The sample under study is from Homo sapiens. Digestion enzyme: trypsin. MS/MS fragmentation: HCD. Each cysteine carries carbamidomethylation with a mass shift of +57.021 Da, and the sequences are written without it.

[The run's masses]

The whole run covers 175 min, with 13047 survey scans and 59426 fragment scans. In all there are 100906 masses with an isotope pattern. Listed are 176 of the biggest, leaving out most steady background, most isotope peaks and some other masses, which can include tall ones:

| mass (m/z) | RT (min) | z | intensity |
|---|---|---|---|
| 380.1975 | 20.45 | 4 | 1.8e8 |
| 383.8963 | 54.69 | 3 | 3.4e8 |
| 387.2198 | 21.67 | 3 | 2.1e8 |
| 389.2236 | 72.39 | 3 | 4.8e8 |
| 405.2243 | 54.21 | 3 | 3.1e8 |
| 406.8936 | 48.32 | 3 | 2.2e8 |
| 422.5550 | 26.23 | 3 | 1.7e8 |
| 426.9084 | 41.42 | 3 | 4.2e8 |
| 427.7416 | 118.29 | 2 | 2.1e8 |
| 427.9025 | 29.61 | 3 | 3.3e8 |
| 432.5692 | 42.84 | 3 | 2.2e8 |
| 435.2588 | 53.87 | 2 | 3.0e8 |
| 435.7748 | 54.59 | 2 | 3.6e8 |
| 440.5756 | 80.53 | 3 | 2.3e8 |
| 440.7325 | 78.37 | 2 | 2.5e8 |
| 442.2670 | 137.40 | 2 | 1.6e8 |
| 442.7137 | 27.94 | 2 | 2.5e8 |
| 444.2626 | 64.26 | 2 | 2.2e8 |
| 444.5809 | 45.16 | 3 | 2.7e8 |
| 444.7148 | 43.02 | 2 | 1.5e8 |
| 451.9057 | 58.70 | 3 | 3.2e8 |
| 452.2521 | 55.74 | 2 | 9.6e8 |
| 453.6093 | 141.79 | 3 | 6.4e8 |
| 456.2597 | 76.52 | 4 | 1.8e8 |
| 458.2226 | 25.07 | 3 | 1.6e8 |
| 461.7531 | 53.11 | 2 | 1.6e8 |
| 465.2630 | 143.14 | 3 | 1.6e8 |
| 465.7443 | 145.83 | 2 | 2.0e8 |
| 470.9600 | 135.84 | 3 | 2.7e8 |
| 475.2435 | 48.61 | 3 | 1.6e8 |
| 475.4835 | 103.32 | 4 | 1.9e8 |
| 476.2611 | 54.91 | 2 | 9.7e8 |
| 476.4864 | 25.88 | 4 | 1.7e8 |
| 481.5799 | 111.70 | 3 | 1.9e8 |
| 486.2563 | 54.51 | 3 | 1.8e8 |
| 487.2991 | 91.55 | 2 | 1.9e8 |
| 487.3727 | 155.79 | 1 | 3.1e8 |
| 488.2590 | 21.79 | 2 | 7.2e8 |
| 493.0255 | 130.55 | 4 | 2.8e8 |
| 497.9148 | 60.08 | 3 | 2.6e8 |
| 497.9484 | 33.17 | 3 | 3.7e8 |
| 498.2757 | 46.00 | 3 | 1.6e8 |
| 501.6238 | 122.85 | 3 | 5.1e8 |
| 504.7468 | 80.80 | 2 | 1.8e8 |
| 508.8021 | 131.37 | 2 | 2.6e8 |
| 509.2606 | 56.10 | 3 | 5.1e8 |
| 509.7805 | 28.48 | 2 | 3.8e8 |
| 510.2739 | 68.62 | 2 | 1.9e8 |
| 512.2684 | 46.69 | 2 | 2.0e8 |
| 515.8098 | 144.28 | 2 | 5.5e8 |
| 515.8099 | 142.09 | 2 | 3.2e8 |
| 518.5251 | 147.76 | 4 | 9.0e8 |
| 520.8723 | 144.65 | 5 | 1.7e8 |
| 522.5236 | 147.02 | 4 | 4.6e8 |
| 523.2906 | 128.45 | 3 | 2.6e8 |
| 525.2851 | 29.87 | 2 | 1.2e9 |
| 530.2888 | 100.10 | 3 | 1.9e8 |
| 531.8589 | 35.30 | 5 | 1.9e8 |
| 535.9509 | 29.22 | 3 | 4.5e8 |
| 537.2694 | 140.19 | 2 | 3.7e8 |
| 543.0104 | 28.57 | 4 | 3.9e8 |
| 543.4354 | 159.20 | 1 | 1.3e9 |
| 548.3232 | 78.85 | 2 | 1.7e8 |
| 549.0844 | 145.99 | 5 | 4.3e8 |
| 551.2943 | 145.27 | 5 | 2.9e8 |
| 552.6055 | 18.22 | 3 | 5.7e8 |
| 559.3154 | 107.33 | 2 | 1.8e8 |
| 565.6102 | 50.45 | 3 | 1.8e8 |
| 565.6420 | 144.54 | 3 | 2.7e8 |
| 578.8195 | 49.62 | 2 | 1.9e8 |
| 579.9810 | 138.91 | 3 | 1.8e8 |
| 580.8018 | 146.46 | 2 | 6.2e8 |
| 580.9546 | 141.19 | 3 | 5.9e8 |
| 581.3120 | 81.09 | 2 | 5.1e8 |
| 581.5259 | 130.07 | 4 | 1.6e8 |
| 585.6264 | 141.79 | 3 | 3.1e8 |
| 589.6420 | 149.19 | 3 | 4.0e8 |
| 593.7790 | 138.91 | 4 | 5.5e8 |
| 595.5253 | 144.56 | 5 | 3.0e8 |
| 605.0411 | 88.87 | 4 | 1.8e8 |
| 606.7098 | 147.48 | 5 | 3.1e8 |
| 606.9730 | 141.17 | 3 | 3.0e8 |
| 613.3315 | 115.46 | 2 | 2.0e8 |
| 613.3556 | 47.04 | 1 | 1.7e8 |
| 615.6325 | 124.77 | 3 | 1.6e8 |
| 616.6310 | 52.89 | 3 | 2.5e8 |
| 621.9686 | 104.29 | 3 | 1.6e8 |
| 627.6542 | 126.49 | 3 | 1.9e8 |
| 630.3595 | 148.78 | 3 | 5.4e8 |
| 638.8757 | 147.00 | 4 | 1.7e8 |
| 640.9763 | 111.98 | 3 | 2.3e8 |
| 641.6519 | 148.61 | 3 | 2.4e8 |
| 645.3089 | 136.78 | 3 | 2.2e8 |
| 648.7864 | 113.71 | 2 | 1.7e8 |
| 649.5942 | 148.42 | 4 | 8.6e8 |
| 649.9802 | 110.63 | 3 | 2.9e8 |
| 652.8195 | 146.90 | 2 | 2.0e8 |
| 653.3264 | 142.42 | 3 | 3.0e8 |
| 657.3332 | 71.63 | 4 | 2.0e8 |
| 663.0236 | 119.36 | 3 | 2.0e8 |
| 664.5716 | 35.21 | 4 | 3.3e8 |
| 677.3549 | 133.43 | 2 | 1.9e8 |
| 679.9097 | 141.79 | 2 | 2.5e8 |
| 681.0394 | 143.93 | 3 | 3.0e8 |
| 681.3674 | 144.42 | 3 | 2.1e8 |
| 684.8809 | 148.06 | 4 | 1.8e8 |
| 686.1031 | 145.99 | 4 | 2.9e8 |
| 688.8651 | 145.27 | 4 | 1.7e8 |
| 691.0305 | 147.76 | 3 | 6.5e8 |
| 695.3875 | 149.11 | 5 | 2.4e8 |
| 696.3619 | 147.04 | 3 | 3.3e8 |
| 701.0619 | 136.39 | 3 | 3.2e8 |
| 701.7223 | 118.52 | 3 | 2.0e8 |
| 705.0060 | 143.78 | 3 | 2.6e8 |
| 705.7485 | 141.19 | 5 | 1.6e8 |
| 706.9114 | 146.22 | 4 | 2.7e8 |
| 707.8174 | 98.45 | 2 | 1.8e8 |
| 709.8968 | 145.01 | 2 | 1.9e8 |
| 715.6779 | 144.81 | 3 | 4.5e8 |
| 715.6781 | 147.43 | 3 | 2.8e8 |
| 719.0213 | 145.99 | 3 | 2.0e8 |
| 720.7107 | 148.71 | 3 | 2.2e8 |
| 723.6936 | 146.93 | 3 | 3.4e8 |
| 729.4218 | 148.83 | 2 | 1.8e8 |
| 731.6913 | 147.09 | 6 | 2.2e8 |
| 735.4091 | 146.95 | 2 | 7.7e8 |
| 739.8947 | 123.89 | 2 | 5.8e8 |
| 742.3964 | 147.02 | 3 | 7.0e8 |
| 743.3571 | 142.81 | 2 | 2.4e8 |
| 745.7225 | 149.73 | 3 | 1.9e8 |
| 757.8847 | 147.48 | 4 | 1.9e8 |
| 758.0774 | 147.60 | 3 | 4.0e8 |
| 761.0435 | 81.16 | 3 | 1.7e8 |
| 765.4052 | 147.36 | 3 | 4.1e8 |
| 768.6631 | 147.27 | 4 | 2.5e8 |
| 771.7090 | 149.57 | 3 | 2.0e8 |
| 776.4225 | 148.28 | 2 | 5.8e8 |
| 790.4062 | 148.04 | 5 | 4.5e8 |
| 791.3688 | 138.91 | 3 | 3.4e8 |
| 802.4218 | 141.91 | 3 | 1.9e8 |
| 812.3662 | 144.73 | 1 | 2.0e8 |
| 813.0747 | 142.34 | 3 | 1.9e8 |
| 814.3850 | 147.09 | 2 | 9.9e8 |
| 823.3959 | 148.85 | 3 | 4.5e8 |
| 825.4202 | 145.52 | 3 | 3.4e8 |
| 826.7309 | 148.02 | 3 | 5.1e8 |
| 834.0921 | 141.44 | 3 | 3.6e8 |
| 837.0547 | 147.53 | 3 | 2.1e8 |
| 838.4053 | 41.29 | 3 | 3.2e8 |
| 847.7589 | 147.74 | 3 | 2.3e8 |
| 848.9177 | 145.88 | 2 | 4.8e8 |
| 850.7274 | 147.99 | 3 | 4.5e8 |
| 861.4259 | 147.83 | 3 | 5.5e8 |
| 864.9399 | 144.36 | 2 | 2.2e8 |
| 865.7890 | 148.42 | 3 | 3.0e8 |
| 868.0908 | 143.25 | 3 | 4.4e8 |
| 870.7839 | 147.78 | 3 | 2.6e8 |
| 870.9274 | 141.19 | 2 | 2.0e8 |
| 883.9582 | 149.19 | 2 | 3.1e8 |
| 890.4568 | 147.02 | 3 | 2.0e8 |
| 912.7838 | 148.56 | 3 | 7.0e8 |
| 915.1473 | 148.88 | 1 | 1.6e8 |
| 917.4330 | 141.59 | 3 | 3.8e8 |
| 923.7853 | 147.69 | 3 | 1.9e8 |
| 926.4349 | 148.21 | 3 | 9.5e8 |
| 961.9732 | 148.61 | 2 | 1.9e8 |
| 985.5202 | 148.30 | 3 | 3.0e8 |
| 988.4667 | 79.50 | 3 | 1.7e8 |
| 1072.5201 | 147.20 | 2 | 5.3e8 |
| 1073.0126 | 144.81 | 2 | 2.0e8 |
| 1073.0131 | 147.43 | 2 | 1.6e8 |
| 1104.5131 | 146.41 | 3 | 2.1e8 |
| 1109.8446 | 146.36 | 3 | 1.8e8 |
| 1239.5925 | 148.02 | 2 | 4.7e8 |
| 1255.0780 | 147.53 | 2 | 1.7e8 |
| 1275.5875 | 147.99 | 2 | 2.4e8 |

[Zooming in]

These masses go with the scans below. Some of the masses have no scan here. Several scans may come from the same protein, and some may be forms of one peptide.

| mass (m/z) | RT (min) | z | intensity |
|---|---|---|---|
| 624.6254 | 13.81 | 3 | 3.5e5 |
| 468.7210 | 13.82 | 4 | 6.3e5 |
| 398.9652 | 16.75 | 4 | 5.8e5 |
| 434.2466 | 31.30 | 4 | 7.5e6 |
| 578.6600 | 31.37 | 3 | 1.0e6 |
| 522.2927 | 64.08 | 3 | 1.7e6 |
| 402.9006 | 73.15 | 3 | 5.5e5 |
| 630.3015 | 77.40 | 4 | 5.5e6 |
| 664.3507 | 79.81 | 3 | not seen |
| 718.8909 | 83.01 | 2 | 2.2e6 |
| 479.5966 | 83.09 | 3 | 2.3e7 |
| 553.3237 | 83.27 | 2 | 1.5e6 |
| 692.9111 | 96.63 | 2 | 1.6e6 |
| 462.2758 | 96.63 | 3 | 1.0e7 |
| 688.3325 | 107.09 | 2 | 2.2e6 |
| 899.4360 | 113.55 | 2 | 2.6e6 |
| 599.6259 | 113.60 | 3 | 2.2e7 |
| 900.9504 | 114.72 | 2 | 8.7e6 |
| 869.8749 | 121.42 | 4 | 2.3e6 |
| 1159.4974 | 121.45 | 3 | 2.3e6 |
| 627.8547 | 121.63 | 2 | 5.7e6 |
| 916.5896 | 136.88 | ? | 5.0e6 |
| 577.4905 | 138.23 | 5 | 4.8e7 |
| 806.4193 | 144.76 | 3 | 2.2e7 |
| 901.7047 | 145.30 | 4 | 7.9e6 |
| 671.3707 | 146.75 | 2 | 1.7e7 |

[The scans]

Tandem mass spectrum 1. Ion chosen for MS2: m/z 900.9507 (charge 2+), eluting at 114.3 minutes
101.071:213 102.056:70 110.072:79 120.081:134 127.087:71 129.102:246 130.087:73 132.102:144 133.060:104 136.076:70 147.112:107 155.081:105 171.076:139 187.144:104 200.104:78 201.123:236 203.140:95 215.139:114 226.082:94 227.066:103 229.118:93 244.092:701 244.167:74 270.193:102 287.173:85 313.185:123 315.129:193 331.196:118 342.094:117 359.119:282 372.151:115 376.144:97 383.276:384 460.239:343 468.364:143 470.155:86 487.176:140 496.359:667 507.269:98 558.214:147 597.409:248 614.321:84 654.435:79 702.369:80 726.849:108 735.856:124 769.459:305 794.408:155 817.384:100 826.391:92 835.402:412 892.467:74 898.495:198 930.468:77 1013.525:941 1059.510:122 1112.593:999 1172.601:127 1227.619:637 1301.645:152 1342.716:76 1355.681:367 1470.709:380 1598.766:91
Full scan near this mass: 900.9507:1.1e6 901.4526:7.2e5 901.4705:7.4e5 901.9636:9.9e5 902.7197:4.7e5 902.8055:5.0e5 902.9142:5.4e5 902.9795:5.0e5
Fragment ions:
mz,ion
132.102,y(1) +L
203.140,y(2) +A
331.196,y(3) +Q
270.193,b(2) +RI
383.276,b(3) +I
496.359,b(4) +I
597.409,b(5) +T
654.435,b(6) +G
769.459,b(7) +D
898.495,b(8) +E
1013.525,b(9) +D
507.269,b(9)++
1112.593,b(10) +V
1227.619,b(11) +D
614.321,b(11)++
1355.681,b(12) +Q
1470.709,b(13) +D
735.856,b(13)++
1598.766,b(14) +Q
835.402,b(15)++ +A
313.185,y(3)-H2O
726.849,b(13)-H2O++
826.391,b(15)-H2O++
468.364,a(4)
187.144,int(IT-CO)
200.104,int(QA)
215.139,int(IT)
244.092,int(DQ)
315.129,int(DQA)
359.119,int(DQD)
372.151,int(QDQ)
487.176,int(DQDQ)
101.071,imm Q
102.056,imm E
Hits:
1. RIIITGDEDVDQDQAL (confidence 99%)
Source protein: Band 4.1-like protein 1 (EPB41L1, Q9H4G0)

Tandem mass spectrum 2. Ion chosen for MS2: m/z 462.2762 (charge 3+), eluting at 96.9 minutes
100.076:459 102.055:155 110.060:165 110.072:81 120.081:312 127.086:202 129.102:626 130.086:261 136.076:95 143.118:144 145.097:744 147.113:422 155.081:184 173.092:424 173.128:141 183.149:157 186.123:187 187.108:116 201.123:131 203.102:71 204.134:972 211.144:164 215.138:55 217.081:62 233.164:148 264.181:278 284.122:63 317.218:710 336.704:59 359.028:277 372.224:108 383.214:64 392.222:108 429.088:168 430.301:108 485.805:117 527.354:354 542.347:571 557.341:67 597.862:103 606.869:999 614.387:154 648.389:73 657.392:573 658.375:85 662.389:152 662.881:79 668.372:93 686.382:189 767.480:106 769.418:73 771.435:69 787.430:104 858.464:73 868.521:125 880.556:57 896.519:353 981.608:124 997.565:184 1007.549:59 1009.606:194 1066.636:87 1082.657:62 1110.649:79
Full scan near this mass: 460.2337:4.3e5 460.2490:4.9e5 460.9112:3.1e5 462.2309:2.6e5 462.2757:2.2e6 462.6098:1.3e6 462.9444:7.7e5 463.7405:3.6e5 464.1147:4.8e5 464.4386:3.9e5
Fragment ions:
mz,ion
147.113,y(1) +K
204.134,y(2) +G
317.218,y(3) +I
430.301,y(4) +I
527.354,y(5) +P
264.181,y(5)++
614.387,y(6) +S
485.805,y(9)++ +RSL
542.347,y(10)++ +I
606.869,y(11)++ +E
657.392,y(12)++ +T
173.092,b(2) +AT
771.435,b(7)
858.464,b(8) +S
129.102,y(1)-H2O
130.086,y(1)-NH3
186.123,y(2)-H2O
187.108,y(2)-NH3
597.862,y(11)-H2O++
648.389,y(12)-H2O++
155.081,b(2)-H2O
284.122,b(3)-H2O
145.097,a(2)
173.128,int(SL-CO)
183.149,int(PI-CO)
201.123,int(SL)
211.144,int(PI)
102.055,imm E
Hits:
1. ATEIRSLSPIIGK (confidence 99%)
Source protein: Band 4.1-like protein 1 (EPB41L1, Q9H4G0)

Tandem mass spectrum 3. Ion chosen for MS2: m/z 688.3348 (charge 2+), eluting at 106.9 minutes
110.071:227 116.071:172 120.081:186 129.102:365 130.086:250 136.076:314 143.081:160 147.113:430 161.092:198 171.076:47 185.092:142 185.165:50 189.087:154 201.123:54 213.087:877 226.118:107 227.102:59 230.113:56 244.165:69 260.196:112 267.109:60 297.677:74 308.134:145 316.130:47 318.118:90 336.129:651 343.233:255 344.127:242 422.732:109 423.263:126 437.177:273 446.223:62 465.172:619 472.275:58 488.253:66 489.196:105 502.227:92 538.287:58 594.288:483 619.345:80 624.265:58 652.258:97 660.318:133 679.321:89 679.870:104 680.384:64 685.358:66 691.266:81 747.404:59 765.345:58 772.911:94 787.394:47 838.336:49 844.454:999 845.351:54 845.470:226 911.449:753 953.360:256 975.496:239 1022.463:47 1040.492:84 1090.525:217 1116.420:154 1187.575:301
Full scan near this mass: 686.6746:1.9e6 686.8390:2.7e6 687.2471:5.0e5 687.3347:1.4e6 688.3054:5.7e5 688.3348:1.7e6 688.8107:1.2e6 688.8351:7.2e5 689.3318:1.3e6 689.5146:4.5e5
Fragment ions:
mz,ion
147.113,y(1) +K
343.233,y(3) +PV
472.275,y(4) +E
619.345,y(5) +F
747.404,y(6) +Q
844.454,y(7) +P
422.732,y(7)++
975.496,y(8) +M
488.253,y(8)++
1090.525,y(9) +D
1187.575,y(10) +P
594.288,y(10)++
189.087,b(2) +ST
129.102,y(1)-H2O
130.086,y(1)-NH3
171.076,b(2)-H2O
161.092,a(2)
679.321,precursor-H2O++
344.127,int(PDM)
502.227,int(PQFE)
120.081,imm F
Hits:
1. STPDMPQFEPVK (confidence 90%)
Source protein: Band 4.1-like protein 1 (EPB41L1, Q9H4G0)

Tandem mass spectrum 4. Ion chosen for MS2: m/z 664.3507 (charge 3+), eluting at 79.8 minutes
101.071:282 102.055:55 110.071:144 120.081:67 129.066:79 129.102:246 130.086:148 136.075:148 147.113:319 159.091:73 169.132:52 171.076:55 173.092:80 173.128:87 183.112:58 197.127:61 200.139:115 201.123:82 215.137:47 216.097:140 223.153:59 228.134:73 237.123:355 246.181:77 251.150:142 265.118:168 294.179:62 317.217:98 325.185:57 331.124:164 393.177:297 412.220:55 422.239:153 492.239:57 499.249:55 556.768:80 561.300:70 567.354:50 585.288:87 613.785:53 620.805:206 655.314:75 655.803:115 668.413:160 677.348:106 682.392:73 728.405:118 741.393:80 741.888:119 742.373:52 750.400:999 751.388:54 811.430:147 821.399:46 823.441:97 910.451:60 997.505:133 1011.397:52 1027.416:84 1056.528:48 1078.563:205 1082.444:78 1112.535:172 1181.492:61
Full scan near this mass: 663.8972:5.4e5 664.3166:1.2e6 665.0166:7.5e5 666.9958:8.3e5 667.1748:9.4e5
Fragment ions:
mz,ion
147.113,y(1) +K
823.441,y(8)
412.220,y(8)++
1078.563,y(11) +PAS
750.400,y(15)++
265.118,b(2) +TY
393.177,b(3) +Q
129.102,y(1)-H2O
130.086,y(1)-NH3
741.393,y(15)-H2O++
741.888,y(15)-NH3++
237.123,a(2)
169.132,int(VP-CO)
197.127,int(VP)
200.139,int(QV-CO)
228.134,int(QV)
294.179,int(VPP)
325.185,int(QVP)
422.239,int(QVPP)
101.071,imm Q
110.071,imm H
136.075,imm Y
Hits:
1. TYQVPPVQPASPGSHNALK (confidence 90%)
Source protein: WD repeat-containing protein 7 (WDR7, Q9Y4E6)

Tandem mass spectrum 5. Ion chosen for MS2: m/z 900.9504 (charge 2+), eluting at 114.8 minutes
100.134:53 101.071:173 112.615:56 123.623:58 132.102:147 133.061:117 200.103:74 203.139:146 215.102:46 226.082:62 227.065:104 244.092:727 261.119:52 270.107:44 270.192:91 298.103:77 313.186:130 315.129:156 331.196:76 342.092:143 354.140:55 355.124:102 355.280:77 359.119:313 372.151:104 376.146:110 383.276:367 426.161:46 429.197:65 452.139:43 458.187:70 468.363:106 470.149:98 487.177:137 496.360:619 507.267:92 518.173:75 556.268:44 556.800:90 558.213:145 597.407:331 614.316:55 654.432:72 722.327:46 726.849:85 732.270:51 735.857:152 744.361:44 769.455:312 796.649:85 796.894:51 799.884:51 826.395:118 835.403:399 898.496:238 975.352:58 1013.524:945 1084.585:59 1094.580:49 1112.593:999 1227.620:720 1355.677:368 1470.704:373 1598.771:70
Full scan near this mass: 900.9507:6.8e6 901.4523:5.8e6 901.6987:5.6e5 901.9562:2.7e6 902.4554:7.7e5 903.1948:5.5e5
Same precursor as scan 1. The peaks in common include that scan's b(12), b(13), b(13)++, b(14), b(15)++, y(1), y(2) and y(3).
Fragment ions:
mz,ion
132.102,y(1) +L
203.139,y(2) +A
331.196,y(3) +Q
270.192,b(2) +RI
383.276,b(3) +I
496.360,b(4) +I
597.407,b(5) +T
654.432,b(6) +G
769.455,b(7) +D
898.496,b(8) +E
1013.524,b(9) +D
507.267,b(9)++
1112.593,b(10) +V
556.800,b(10)++
1227.620,b(11) +D
614.316,b(11)++
1355.677,b(12) +Q
1470.704,b(13) +D
735.857,b(13)++
1598.771,b(14) +Q
799.884,b(14)++
835.403,b(15)++ +A
313.186,y(3)-H2O
429.197,y(4)-NH3
556.268,y(5)-H2O
1094.580,b(10)-H2O
726.849,b(13)-H2O++
826.395,b(15)-H2O++
355.280,a(3)
468.363,a(4)
200.103,int(QA)
215.102,int(DV)
244.092,int(DQ)
315.129,int(DQA)
359.119,int(DQD)
372.151,int(QDQ)
458.187,int(DVDQ)
487.177,int(DQDQ)
101.071,imm Q
Hits:
1. RIIITGDEDVDQDQAL (confidence 99%)
Source protein: Band 4.1-like protein 1 (EPB41L1, Q9H4G0)

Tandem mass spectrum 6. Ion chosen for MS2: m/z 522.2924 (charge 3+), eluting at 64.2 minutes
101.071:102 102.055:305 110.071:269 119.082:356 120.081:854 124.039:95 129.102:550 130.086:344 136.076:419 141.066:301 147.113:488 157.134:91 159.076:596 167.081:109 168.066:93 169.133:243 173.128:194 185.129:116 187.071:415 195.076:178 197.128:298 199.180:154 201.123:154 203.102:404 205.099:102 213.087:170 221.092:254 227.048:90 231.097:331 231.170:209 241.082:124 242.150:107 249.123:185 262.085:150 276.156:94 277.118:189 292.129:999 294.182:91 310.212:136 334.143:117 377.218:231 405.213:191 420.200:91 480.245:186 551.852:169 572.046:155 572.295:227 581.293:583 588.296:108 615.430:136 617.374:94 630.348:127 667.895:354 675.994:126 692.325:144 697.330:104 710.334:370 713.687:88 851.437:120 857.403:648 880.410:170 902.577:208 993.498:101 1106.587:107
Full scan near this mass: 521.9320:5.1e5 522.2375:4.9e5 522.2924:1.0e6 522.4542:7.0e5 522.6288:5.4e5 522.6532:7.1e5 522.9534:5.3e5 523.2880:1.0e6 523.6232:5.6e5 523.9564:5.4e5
Fragment ions:
mz,ion
147.113,y(1) +K
615.430,y(5)
902.577,y(8) +SSL
551.852,y(10)++ +TV
617.374,y(11)++ +M
667.895,y(12)++ +T
231.097,b(2) +TE
129.102,y(1)-H2O
130.086,y(1)-NH3
213.087,b(2)-H2O
203.102,a(2)
102.055,imm E
Hits:
1. TETMTVSSLAIRKK (confidence 90%)
Source protein: Band 4.1-like protein 1 (EPB41L1, Q9H4G0)

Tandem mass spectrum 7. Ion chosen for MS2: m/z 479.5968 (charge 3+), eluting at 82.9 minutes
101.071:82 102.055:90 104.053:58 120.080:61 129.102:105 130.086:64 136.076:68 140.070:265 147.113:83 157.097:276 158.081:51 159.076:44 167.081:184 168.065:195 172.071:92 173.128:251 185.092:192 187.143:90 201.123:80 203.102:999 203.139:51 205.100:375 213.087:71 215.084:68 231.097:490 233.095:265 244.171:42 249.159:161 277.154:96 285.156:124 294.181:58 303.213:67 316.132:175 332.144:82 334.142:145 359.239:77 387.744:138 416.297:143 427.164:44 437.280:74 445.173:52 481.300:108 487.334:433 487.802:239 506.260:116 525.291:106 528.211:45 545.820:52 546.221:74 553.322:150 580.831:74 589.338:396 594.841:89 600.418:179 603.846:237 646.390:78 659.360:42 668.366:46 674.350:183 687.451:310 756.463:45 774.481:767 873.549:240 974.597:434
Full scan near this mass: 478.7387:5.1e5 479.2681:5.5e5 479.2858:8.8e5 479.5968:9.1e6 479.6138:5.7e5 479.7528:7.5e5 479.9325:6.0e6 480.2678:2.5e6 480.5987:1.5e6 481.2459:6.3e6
Against scan 6, this peptide measures about 128.09 Da lighter. Shared peaks include that scan's b(2) and y(1). Moved by the same mass, divided by the ion's charge: that scan's y(5) to 487.334 (y(4) here), y(8) to 774.481 (y(7) here), y(10)++ to 487.802 (y(9)++ here), y(11)++ to 553.322 (y(10)++ here), y(12)++ to 603.846 (y(11)++ here).
Fragment ions:
mz,ion
147.113,y(1) +K
303.213,y(2) +R
416.297,y(3) +I
487.334,y(4) +A
244.171,y(4)++
600.418,y(5) +L
687.451,y(6) +S
774.481,y(7) +S
387.744,y(7)++
873.549,y(8) +V
437.280,y(8)++
974.597,y(9) +T
487.802,y(9)++
553.322,y(10)++ +M
603.846,y(11)++ +T
668.366,y(12)++ +E
231.097,b(2) +TE
332.144,b(3) +T
129.102,y(1)-H2O
130.086,y(1)-NH3
594.841,y(11)-H2O++
659.360,y(12)-H2O++
213.087,b(2)-H2O
445.173,b(4)-H2O
546.221,b(5)-H2O
203.102,a(2)
173.128,int(TV-CO)
201.123,int(TV)
205.100,int(TM-CO)
215.084,int(TM-H2O)
233.095,int(TM)
316.132,int(TMT-H2O)
334.142,int(TMT)
102.055,imm E
104.053,imm M
Hits:
1. TETMTVSSLAIRK (confidence 99%)
Source protein: Band 4.1-like protein 1 (EPB41L1, Q9H4G0)

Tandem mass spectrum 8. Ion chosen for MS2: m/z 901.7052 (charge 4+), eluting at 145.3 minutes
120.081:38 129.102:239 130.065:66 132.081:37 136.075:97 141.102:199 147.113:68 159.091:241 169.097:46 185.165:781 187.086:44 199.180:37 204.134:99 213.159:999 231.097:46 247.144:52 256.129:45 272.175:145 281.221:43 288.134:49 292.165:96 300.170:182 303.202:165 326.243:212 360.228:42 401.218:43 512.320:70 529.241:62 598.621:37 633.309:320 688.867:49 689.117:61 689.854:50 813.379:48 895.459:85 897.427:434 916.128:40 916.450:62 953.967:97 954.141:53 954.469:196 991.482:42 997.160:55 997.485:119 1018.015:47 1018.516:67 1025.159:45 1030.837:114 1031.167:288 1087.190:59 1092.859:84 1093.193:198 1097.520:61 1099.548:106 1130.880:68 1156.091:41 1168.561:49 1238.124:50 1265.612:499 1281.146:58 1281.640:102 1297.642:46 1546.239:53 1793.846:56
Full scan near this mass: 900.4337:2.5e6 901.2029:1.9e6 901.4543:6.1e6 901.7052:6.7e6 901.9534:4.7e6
Fragment ions:
mz,ion
147.113,y(1) +K
204.134,y(2) +G
303.202,y(3) +V
895.459,y(8)
1097.520,y(10) +SD
1168.561,y(11) +A
1265.612,y(12) +P
633.309,y(12)++
689.854,y(13)++ +L
813.379,y(15)++ +SC
1793.846,y(17) +PA
897.427,y(17)++
598.621,y(17)+++
953.967,y(18)++ +L
1018.015,y(19)++ +K
1099.548,y(20)++ +Y
1156.091,y(21)++ +I
1281.146,y(23)++ +SY
916.128,y(25)+++ +GQ
954.141,y(26)+++ +N
1030.837,y(28)+++ +TE
1092.859,y(29)+++ +W
213.159,b(2) +VI
326.243,b(3) +I
512.320,b(4) +W
129.102,y(1)-H2O
185.165,a(2)
141.102,int(PA-CO)
169.097,int(PA)
231.097,int(TE)
256.129,int(PAS)
272.175,int(IW-CO)
288.134,int(WT)
292.165,int(YK)
300.170,int(IW)
401.218,int(IWT)
529.241,int(PASCL)
120.081,imm F
136.075,imm Y
159.091,imm W
954.469,y(26)+++ M+1
1018.516,y(19)++ M+1
1031.167,y(28)+++ M+1
1093.193,y(29)+++ M+1
1281.640,y(23)++ M+1
Hits:
1. VIIWTENGQSYIYKLPASCLPASDSFRSDVGK with an M+2 precursor (confidence 55%)
2. VIIWTEN(deam)GQSYIYKLPASCLPASDSFRSDVGK with an M+1 precursor (confidence 40%)
Deamidation and a 13C precursor both add about 1 Da.
Source protein: WD repeat-containing protein 7 (WDR7, Q9Y4E6)

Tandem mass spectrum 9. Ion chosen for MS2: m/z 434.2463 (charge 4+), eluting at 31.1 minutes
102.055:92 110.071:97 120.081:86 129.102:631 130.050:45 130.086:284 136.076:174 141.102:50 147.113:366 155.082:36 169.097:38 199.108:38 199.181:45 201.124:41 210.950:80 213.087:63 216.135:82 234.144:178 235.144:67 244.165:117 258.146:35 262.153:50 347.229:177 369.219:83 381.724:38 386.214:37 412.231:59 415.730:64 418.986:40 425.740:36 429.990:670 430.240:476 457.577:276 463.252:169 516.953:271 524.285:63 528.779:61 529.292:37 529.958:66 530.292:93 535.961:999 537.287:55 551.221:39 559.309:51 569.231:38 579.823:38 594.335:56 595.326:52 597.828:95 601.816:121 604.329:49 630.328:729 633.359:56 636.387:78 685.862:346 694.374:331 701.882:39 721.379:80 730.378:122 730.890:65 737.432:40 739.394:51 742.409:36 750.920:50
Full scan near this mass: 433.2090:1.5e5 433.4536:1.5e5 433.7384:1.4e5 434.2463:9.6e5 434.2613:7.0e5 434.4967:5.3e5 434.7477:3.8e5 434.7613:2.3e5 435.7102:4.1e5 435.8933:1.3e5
Fragment ions:
mz,ion
147.113,y(1) +K
234.144,y(2) +S
347.229,y(3) +L
559.309,y(5) +PD
597.828,y(11)++
516.953,y(14)+++ +PTR
535.961,y(15)+++ +G
694.374,b(13)++
463.252,b(13)+++
750.920,b(14)++ +L
529.958,b(15)+++ +S
129.102,y(1)-H2O
130.086,y(1)-NH3
216.135,y(2)-H2O
169.097,b(2)-NH3
262.153,b(5)-NH3++
579.823,b(11)-NH3++
685.862,b(13)-NH3++
742.409,b(14)-NH3++
429.990,precursor-NH3++++
155.082,int(GP)
199.108,int(PT)
201.124,int(LS)
213.087,int(PD)
412.231,int(GPTR)
430.240,precursor-NH3++++ M+1
530.292,b(15)+++ M+1
Hits:
1. KGPTRPPRPSTPDLSK (confidence 90%)
Source protein: WD repeat-containing protein 7 (WDR7, Q9Y4E6)

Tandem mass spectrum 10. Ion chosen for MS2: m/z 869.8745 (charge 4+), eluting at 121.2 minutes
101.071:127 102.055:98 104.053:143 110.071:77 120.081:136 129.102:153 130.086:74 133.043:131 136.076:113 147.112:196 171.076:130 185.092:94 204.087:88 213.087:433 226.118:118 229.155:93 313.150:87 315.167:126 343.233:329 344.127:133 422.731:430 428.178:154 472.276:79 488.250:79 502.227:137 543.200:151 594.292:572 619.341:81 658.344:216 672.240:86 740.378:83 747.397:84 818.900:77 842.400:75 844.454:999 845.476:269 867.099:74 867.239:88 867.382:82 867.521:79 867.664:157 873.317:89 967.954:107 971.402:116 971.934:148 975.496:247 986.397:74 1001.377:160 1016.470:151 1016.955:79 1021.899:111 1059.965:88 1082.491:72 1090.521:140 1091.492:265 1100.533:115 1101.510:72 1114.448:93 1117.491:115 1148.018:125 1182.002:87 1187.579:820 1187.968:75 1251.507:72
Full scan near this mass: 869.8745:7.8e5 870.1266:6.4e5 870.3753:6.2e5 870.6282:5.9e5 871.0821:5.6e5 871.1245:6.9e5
Against scan 3, this peptide measures about 2100.81 Da heavier. Recurring here: that scan's y(6), y(7), y(7)++, y(8), y(8)++, y(9), y(10) and y(10)++.
Fragment ions:
mz,ion
147.112,y(1) +K
343.233,y(3) +PV
472.276,y(4) +E
619.341,y(5) +F
747.397,y(6) +Q
844.454,y(7) +P
422.731,y(7)++
975.496,y(8) +M
488.250,y(8)++
1090.521,y(9) +D
1187.579,y(10) +P
594.292,y(10)++
1016.470,y(18)++
1059.965,y(19)++ +S
1117.491,y(20)++ +D
1182.002,y(21)++ +E
226.118,b(3) +GAP
313.150,b(4) +S
1001.377,b(11)
1114.448,b(12) +I
971.402,b(20)++
1251.507,b(25)++
129.102,y(1)-H2O
130.086,y(1)-NH3
229.155,y(2)-NH3
101.071,a(2)
185.092,int(PS)
213.087,int(PD)
315.167,int(SGGI)
344.127,int(PDM)
428.178,int(PSQD)
502.227,int(PQFE)
543.200,int(PSQDD)
102.055,imm E
104.053,imm M
120.081,imm F
133.043,imm C(cam)
Hits:
1. GAPSQDDESGGIEDSPDRGACSTPDMPQFEPVK (confidence 99%)
Source protein: Band 4.1-like protein 1 (EPB41L1, Q9H4G0)

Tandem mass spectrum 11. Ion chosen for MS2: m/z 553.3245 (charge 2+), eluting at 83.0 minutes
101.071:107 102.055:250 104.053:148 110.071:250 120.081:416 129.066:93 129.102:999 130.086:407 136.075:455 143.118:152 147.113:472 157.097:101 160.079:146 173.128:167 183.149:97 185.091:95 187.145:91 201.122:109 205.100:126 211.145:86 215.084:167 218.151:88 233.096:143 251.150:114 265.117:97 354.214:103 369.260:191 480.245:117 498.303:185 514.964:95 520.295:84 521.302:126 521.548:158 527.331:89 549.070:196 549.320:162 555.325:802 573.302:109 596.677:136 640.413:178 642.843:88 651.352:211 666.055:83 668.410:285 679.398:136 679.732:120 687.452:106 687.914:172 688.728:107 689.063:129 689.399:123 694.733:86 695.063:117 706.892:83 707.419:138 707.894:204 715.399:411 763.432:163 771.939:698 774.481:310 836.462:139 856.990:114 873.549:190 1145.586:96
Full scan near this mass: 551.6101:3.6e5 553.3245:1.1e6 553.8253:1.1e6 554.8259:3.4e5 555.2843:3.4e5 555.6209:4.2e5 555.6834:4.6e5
Against scan 7, this peptide measures about 331.13 Da lighter. Recurring here: that scan's y(1), y(6), y(7) and y(8).
Fragment ions:
mz,ion
147.113,y(1) +K
687.452,y(6)
774.481,y(7) +S
873.549,y(8) +V
233.096,b(2) +MT
129.102,y(1)-H2O
130.086,y(1)-NH3
215.084,b(2)-H2O
205.100,a(2)
104.053,imm M
Hits:
1. MTVSSLAIRK (confidence 75%)
2. anything else (confidence 25%)
Source protein: Band 4.1-like protein 1 (EPB41L1, Q9H4G0), if the peptide is right

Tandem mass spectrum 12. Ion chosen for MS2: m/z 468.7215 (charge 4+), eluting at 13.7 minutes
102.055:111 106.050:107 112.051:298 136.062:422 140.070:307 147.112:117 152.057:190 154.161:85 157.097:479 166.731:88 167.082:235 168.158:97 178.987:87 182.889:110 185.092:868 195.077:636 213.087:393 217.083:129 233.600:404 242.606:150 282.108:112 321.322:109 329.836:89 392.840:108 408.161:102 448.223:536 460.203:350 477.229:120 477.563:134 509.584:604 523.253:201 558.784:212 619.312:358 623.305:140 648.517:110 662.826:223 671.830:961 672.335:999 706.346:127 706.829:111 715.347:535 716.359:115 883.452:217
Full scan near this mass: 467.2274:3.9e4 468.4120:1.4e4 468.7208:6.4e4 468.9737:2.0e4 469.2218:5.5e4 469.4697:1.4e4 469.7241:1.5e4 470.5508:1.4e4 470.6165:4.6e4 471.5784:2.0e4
Fragment ions:
mz,ion
106.050,y(1) +S
460.203,y(4) +PQE
558.784,y(9)++
623.305,y(10)++ +E
671.830,y(11)++ +P
448.223,y(11)+++
715.347,y(12)++ +S
477.229,y(12)+++
509.584,y(13)+++ +P
706.829,b(12)++
217.083,y(2)-H2O
662.826,y(11)-H2O++
706.346,y(12)-H2O++
213.087,b(2)-H2O
102.055,a(1)
477.563,y(12)+++ M+1
672.335,y(11)++ M+1
Hits:
1. ETDPSPEERDKKPQES (confidence 90%)
Source protein: Band 4.1-like protein 1 (EPB41L1, Q9H4G0)

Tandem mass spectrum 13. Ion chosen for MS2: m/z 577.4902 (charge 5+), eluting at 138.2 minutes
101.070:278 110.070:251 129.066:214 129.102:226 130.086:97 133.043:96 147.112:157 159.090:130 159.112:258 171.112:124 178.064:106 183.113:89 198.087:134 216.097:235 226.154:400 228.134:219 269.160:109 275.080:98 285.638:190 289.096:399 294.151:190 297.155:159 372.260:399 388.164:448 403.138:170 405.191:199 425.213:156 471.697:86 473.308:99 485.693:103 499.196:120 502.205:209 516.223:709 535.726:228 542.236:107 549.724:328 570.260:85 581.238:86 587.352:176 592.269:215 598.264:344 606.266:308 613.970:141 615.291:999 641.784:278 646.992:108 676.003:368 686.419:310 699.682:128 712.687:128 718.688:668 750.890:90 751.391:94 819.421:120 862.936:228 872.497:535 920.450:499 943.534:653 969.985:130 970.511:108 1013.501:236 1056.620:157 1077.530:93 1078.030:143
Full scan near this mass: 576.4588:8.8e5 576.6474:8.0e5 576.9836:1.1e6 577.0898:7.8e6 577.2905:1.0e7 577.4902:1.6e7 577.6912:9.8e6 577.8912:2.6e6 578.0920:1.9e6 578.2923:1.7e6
Fragment ions: no assignments
Hits: no peptide assigned

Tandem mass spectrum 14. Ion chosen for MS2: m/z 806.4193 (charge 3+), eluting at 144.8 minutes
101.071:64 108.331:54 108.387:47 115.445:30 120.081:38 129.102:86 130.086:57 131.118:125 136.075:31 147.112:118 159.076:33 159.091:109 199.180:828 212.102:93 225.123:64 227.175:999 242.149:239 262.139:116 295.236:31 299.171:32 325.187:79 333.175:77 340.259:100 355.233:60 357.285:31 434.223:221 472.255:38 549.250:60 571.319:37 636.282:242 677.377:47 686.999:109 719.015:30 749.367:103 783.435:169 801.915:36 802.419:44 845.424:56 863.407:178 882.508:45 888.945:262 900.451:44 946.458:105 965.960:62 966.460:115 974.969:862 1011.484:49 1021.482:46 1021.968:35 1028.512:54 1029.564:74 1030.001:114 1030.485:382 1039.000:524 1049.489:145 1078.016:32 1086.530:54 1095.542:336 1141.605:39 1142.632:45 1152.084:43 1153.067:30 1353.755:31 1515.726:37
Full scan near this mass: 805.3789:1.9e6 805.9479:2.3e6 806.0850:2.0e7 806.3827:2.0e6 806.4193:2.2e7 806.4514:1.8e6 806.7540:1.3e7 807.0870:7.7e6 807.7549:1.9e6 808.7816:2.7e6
Fragment ions:
mz,ion
147.112,y(1) +K
262.139,y(2) +D
333.175,y(3) +A
434.223,y(4) +T
549.250,y(5) +D
636.282,y(6) +S
749.367,y(7) +I
863.407,y(8) +N
1049.489,y(9) +W
801.915,y(14)++
845.424,y(15)++ +S
888.945,y(16)++ +S
946.458,y(17)++ +D
974.969,y(18)++ +G
1039.000,y(19)++ +Q
1095.542,y(20)++ +I
1152.084,y(21)++ +L
227.175,b(2) +LL
340.259,b(3) +I
129.102,y(1)-H2O
130.086,y(1)-NH3
965.960,y(18)-H2O++
966.460,y(18)-NH3++
1030.001,y(19)-H2O++
1030.485,y(19)-NH3++
1086.530,y(20)-H2O++
199.180,a(2)
242.149,int(IQ)
299.171,int(IQG)
355.233,int(LIQ)
101.071,imm Q
159.091,imm W
802.419,y(14)++ M+1
Hits:
1. LLIQGDSSGRLNIWNISDTADK with an M+1 precursor (confidence 99%)
Source protein: WD repeat-containing protein 7 (WDR7, Q9Y4E6)

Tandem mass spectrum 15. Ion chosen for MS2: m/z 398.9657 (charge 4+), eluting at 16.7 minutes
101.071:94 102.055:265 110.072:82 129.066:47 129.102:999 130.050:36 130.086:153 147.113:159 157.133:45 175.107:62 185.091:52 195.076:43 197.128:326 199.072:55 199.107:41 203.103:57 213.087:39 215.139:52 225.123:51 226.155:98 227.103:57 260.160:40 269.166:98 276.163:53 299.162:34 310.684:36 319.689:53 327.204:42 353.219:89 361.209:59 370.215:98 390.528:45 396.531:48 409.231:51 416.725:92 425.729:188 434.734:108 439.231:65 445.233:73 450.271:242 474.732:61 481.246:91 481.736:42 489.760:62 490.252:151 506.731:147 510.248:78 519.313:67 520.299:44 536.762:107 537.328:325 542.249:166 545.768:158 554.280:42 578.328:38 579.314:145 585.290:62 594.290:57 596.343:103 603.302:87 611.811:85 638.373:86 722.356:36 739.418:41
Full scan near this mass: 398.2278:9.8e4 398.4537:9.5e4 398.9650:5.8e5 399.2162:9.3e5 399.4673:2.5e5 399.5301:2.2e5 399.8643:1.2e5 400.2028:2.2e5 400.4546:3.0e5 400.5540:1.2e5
Fragment ions:
mz,ion
147.113,y(1) +K
537.328,y(4) +PRH
269.166,y(4)++
638.373,y(5) +T
319.689,y(5)++
739.418,y(6) +T
370.215,y(6)++
434.734,y(7)++ +E
611.811,y(10)++ +PEQ
299.162,b(5)++
129.102,y(1)-H2O
130.086,y(1)-NH3
519.313,y(4)-H2O
520.299,y(4)-NH3
310.684,y(5)-H2O++
361.209,y(6)-H2O++
425.729,y(7)-H2O++
489.760,y(8)-H2O++
490.252,y(8)-NH3++
554.280,y(9)-H2O++
603.302,y(10)-NH3++
225.123,b(2)-H2O
353.219,b(3)-H2O
450.271,b(4)-H2O
579.314,b(5)-H2O
102.055,a(1)
215.139,a(2)
175.107,int(TT-CO)
185.091,int(TT-H2O)
199.107,int(TP)
203.103,int(TT)
226.155,int(KP)
227.103,int(PE)
101.071,imm Q
110.072,imm H
Hits:
1. ELKPEQETTPRHK (confidence 99%)
Source protein: Band 4.1-like protein 1 (EPB41L1, Q9H4G0)

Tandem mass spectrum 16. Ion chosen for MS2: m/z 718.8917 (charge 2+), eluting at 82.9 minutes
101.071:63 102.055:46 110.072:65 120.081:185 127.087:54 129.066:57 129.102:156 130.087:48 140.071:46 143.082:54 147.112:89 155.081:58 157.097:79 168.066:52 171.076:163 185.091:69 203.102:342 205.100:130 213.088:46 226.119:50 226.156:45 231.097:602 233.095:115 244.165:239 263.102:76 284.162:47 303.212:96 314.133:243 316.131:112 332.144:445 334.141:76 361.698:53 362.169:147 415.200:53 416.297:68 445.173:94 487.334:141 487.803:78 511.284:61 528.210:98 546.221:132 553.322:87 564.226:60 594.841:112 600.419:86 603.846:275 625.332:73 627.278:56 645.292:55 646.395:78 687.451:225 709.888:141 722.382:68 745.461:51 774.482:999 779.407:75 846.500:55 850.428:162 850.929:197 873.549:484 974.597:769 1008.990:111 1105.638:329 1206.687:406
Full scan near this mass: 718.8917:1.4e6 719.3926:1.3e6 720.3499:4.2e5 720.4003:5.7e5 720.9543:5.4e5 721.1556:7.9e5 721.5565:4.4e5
Same neutral mass as scan 7, at another charge and at about the same time. The peaks in common include scan 7's y(5), y(6), y(7), y(8), y(9), y(9)++, y(10)++ and y(11)++.
Fragment ions:
mz,ion
147.112,y(1) +K
303.212,y(2) +R
416.297,y(3) +I
487.334,y(4) +A
600.419,y(5) +L
687.451,y(6) +S
774.482,y(7) +S
873.549,y(8) +V
974.597,y(9) +T
487.803,y(9)++
1105.638,y(10) +M
553.322,y(10)++
1206.687,y(11) +T
603.846,y(11)++
231.097,b(2) +TE
332.144,b(3) +T
129.102,y(1)-H2O
130.087,y(1)-NH3
594.841,y(11)-H2O++
213.088,b(2)-H2O
314.133,b(3)-H2O
445.173,b(4)-H2O
546.221,b(5)-H2O
645.292,b(6)-H2O
203.102,a(2)
709.888,precursor-H2O++
205.100,int(TM-CO)
233.095,int(TM)
316.131,int(TMT-H2O)
334.141,int(TMT)
102.055,imm E
Hits:
1. TETMTVSSLAIRK (confidence 99%)
Source protein: Band 4.1-like protein 1 (EPB41L1, Q9H4G0)

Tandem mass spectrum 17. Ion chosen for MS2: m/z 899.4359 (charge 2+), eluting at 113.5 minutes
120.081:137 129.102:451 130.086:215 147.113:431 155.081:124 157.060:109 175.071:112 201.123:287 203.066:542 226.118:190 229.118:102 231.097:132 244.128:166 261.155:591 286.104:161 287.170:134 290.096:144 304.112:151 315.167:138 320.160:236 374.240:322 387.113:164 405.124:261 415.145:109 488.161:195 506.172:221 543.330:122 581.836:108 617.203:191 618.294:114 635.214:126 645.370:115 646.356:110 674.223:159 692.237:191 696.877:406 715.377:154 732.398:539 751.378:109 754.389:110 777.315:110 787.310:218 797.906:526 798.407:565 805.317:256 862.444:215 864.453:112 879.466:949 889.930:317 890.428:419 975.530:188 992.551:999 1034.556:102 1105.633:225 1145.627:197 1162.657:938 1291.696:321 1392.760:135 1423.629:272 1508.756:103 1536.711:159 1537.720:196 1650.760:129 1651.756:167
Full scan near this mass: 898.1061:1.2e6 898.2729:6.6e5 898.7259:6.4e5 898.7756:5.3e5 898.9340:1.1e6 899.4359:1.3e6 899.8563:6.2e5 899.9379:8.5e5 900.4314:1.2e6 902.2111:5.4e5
Fragment ions:
mz,ion
147.113,y(1) +K
261.155,y(2) +N
374.240,y(3) +L
645.370,y(5) +RD
732.398,y(6) +S
879.466,y(7) +F
992.551,y(8) +L
1105.633,y(9) +L
1162.657,y(10) +G
581.836,y(10)++
1291.696,y(11) +E
646.356,y(11)++
696.877,y(12)++ +T
754.389,y(13)++ +D
797.906,y(14)++ +S
203.066,b(2) +SD
290.096,b(3) +S
405.124,b(4) +D
506.172,b(5) +T
635.214,b(6) +E
692.237,b(7) +G
805.317,b(8) +L
1423.629,b(13)
1536.711,b(14) +L
1650.760,b(15) +N
129.102,y(1)-H2O
130.086,y(1)-NH3
244.128,y(2)-NH3
715.377,y(6)-NH3
862.444,y(7)-NH3
975.530,y(8)-NH3
1145.627,y(10)-NH3
387.113,b(4)-H2O
488.161,b(5)-H2O
617.203,b(6)-H2O
674.223,b(7)-H2O
787.310,b(8)-H2O
175.071,a(2)
889.930,precursor-H2O++
890.428,precursor-NH3++
201.123,int(DL-CO)
229.118,int(DL)
231.097,int(TE)
286.104,int(SDT-H2O)
304.112,int(SDT)
120.081,imm F
798.407,y(14)++ M+1
1537.720,b(14) M+1
1651.756,b(15) M+1
Hits:
1. SDSDTEGLLFSRDLNK with an M+1 precursor (confidence 99%)
Source protein: Band 4.1-like protein 1 (EPB41L1, Q9H4G0)

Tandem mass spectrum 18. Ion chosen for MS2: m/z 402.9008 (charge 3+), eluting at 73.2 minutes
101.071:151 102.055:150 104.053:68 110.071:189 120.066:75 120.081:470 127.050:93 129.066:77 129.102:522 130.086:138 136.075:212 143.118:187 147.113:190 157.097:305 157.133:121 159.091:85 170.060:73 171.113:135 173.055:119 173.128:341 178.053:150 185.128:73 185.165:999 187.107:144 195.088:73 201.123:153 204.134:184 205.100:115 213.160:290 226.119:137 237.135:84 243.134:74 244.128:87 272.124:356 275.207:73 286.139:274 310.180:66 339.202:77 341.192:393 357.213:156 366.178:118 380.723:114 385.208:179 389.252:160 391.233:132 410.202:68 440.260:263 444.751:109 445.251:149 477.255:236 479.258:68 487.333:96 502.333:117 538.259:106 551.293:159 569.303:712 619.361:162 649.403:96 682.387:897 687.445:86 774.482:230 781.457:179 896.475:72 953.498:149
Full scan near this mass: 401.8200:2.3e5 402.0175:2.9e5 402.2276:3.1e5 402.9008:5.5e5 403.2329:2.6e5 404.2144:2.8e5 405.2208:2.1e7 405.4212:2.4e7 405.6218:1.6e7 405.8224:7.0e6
Relative to scan 7, this peptide measures about 230.09 Da lighter. Recurring here: scan 7's y(1), y(4), y(6) and y(7).
Fragment ions:
mz,ion
147.113,y(1) +K
487.333,y(4) +AIR
687.445,y(6) +SL
774.482,y(7) +S
129.102,y(1)-H2O
130.086,y(1)-NH3
205.100,a(2)
104.053,imm M
Hits:
1. TMTVSSLAIRK (confidence 75%)
2. anything else (confidence 25%)
Source protein: Band 4.1-like protein 1 (EPB41L1, Q9H4G0), if the peptide is right

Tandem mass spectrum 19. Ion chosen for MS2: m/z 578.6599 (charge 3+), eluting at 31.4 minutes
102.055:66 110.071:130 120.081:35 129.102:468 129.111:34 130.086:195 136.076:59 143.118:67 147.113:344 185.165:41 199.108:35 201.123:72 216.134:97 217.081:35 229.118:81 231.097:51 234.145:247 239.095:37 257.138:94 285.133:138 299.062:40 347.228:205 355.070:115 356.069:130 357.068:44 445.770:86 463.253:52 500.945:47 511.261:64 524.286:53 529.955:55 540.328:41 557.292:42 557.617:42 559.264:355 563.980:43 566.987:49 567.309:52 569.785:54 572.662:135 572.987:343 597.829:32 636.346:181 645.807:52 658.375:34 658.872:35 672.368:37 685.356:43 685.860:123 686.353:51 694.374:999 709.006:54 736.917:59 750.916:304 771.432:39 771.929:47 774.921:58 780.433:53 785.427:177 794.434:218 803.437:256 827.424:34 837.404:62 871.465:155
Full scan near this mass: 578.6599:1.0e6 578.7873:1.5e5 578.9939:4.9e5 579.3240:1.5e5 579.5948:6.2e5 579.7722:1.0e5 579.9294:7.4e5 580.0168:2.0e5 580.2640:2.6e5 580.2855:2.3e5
Same neutral mass as scan 9, in a different charge state and at about the same time. The peaks in common include that scan's b(13)++, b(14)++, y(1), y(2), y(3) and y(11)++.
Fragment ions:
mz,ion
147.113,y(1) +K
234.145,y(2) +S
347.228,y(3) +L
597.829,y(11)++
774.921,y(14)++ +PTR
803.437,y(15)++ +G
540.328,b(5)
445.770,b(8)++ +PPR
694.374,b(13)++
750.916,b(14)++ +L
794.434,b(15)++ +S
129.102,y(1)-H2O
130.086,y(1)-NH3
216.134,y(2)-H2O
685.860,b(13)-NH3++
785.427,b(15)-H2O++
572.987,precursor-NH3+++
199.108,int(PT)
201.123,int(LS)
229.118,int(DL)
636.346,int(PPRPST)
Hits:
1. KGPTRPPRPSTPDLSK (confidence 90%)
Source protein: WD repeat-containing protein 7 (WDR7, Q9Y4E6)

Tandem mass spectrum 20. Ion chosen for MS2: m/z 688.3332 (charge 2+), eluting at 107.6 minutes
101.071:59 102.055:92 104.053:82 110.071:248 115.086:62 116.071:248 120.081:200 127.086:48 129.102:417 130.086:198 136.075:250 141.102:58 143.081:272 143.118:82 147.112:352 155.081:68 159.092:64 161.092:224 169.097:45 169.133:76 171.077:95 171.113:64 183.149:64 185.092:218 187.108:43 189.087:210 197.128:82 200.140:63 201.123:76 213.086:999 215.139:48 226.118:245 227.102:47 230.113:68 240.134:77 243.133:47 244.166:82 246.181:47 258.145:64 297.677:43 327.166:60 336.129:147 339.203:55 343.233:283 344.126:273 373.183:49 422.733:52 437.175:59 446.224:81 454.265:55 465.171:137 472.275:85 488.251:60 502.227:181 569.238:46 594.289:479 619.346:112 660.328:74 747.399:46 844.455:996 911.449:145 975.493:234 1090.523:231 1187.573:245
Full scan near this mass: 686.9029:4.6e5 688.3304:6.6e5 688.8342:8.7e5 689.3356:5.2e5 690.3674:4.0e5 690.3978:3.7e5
Same precursor as scan 3. The peaks in common include scan 3's y(6), y(7), y(7)++, y(8), y(8)++, y(9), y(10) and y(10)++.
Fragment ions:
mz,ion
147.112,y(1) +K
246.181,y(2) +V
343.233,y(3) +P
472.275,y(4) +E
619.346,y(5) +F
747.399,y(6) +Q
844.455,y(7) +P
422.733,y(7)++
975.493,y(8) +M
488.251,y(8)++
1090.523,y(9) +D
1187.573,y(10) +P
594.289,y(10)++
189.087,b(2) +ST
129.102,y(1)-H2O
130.086,y(1)-NH3
454.265,y(4)-H2O
171.077,b(2)-H2O
161.092,a(2)
258.145,a(3)
169.133,int(PV-CO)
185.092,int(PD-CO)
197.128,int(PV)
213.086,int(PD)
226.118,int(PQ)
227.102,int(EP)
344.126,int(PDM)
373.183,int(PQF)
502.227,int(PQFE)
569.238,int(PDMPQ)
101.071,imm Q
102.055,imm E
104.053,imm M
120.081,imm F
Hits:
1. STPDMPQFEPVK (confidence 99%)
Source protein: Band 4.1-like protein 1 (EPB41L1, Q9H4G0)

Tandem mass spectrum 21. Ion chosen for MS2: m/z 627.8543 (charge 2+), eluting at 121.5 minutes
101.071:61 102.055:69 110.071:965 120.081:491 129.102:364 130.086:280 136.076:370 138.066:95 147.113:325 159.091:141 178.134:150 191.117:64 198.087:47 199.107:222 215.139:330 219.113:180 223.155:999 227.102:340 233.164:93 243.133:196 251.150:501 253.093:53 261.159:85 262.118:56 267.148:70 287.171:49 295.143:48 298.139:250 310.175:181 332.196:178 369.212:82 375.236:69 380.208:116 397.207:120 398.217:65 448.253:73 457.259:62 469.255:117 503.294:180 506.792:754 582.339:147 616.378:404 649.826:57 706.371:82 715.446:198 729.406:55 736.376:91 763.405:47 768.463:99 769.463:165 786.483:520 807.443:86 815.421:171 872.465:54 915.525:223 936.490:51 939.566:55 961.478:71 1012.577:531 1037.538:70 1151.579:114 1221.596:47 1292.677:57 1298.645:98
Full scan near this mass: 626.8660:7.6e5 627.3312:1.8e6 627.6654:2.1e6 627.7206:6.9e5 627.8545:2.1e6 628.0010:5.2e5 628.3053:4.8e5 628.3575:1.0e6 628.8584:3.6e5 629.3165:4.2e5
Fragment ions:
mz,ion
375.236,y(3) +TRV
503.294,y(4) +Q
616.378,y(5) +L
715.446,y(6) +V
786.483,y(7) +A
915.525,y(8) +E
1012.577,y(9) +P
506.792,y(9)++
243.133,b(2) +IE
769.463,y(7)-NH3
215.139,a(2)
298.139,int(PEA)
397.207,int(PEAV)
101.071,imm Q
102.055,imm E
Hits:
1. IEPEAVLQTRV (confidence 99%)
Source protein: Band 4.1-like protein 1 (EPB41L1, Q9H4G0)

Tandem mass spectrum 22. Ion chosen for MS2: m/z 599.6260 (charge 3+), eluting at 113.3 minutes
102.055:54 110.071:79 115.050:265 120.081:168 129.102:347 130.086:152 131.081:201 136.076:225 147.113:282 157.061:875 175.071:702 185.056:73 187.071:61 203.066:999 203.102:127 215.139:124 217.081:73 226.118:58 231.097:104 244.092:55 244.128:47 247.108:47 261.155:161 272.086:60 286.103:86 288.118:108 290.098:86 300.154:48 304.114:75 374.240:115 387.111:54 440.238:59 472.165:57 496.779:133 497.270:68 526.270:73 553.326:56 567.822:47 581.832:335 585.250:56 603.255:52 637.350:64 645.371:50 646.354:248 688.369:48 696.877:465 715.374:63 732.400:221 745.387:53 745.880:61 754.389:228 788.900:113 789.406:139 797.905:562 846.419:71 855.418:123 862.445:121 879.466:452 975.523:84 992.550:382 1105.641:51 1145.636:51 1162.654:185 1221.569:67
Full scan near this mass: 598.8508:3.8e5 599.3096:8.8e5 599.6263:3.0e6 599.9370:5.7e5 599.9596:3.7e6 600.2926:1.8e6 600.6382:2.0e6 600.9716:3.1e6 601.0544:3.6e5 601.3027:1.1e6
Fragment ions:
mz,ion
147.113,y(1) +K
261.155,y(2) +N
131.081,y(2)++
374.240,y(3) +L
645.371,y(5) +RD
732.400,y(6) +S
879.466,y(7) +F
440.238,y(7)++
992.550,y(8) +L
496.779,y(8)++
1105.641,y(9) +L
553.326,y(9)++
1162.654,y(10) +G
581.832,y(10)++
646.354,y(11)++ +E
696.877,y(12)++ +T
754.389,y(13)++ +D
797.905,y(14)++ +S
855.418,y(15)++ +D
203.066,b(2) +SD
290.098,b(3) +S
129.102,y(1)-H2O
130.086,y(1)-NH3
244.128,y(2)-NH3
715.374,y(6)-NH3
862.445,y(7)-NH3
975.523,y(8)-NH3
1145.636,y(10)-NH3
637.350,y(11)-H2O++
688.369,y(12)-NH3++
745.387,y(13)-H2O++
745.880,y(13)-NH3++
788.900,y(14)-H2O++
846.419,y(15)-H2O++
185.056,b(2)-H2O
272.086,b(3)-H2O
387.111,b(4)-H2O
175.071,a(2)
187.071,int(EG)
203.102,int(TE-CO)
217.081,int(DT)
231.097,int(TE)
286.103,int(SDT-H2O)
288.118,int(TEG)
300.154,int(EGL)
304.114,int(SDT)
102.055,imm E
120.081,imm F
789.406,y(14)-H2O++ M+1
Hits:
1. SDSDTEGLLFSRDLNK (confidence 99%)
Source protein: Band 4.1-like protein 1 (EPB41L1, Q9H4G0)

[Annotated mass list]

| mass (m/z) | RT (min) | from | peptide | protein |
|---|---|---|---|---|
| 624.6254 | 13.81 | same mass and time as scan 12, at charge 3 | ETDPSPEERDKKPQES | EPB41L1 |
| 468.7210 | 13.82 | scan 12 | ETDPSPEERDKKPQES | EPB41L1 |
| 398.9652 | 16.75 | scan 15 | ELKPEQETTPRHK | EPB41L1 |
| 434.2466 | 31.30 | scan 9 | KGPTRPPRPSTPDLSK | WDR7 |
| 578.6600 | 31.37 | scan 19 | KGPTRPPRPSTPDLSK | WDR7 |
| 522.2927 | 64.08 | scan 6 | TETMTVSSLAIRKK | EPB41L1 |
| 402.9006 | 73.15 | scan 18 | TMTVSSLAIRK (uncertain) | EPB41L1, if the peptide is right |
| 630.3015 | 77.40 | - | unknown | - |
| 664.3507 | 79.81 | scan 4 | TYQVPPVQPASPGSHNALK | WDR7 |
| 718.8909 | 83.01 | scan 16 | TETMTVSSLAIRK | EPB41L1 |
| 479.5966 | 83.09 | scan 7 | TETMTVSSLAIRK | EPB41L1 |
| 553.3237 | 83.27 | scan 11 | MTVSSLAIRK (uncertain) | EPB41L1, if the peptide is right |
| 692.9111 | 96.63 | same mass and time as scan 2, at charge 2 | ATEIRSLSPIIGK | EPB41L1 |
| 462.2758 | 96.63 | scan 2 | ATEIRSLSPIIGK | EPB41L1 |
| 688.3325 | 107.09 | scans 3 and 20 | STPDMPQFEPVK | EPB41L1 |
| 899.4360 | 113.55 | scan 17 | SDSDTEGLLFSRDLNK with an M+1 precursor | EPB41L1 |
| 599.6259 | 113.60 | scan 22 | SDSDTEGLLFSRDLNK | EPB41L1 |
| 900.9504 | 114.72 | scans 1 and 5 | RIIITGDEDVDQDQAL | EPB41L1 |
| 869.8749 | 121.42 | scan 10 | GAPSQDDESGGIEDSPDRGACSTPDMPQFEPVK | EPB41L1 |
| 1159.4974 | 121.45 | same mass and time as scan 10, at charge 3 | GAPSQDDESGGIEDSPDRGACSTPDMPQFEPVK | EPB41L1 |
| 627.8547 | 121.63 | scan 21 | IEPEAVLQTRV | EPB41L1 |
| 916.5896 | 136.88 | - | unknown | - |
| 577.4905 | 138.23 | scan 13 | unknown | - |
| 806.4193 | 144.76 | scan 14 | LLIQGDSSGRLNIWNISDTADK with an M+1 precursor | WDR7 |
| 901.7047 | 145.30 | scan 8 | VIIWTENGQSYIYKLPASCLPASDSFRSDVGK with an M+2 precursor (uncertain) | WDR7 |
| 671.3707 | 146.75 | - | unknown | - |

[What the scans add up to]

- Scans 1, 2, 3, 5, 6, 7, 10, 12, 15, 16, 17, 20, 21 and 22: 10 peptides of Band 4.1-like protein 1 (EPB41L1, Q9H4G0). These scans cover residues 481-493, 648-721, 777-789, 827-842 and 866-881 of its 881 residues. Scans 11 and 18 may belong here too.
- Scans 4, 8, 9, 14 and 19: 4 peptides of WD repeat-containing protein 7 (WDR7, Q9Y4E6). These scans cover residues 271-302, 343-364, 916-931 and 1446-1464 of its 1490 residues.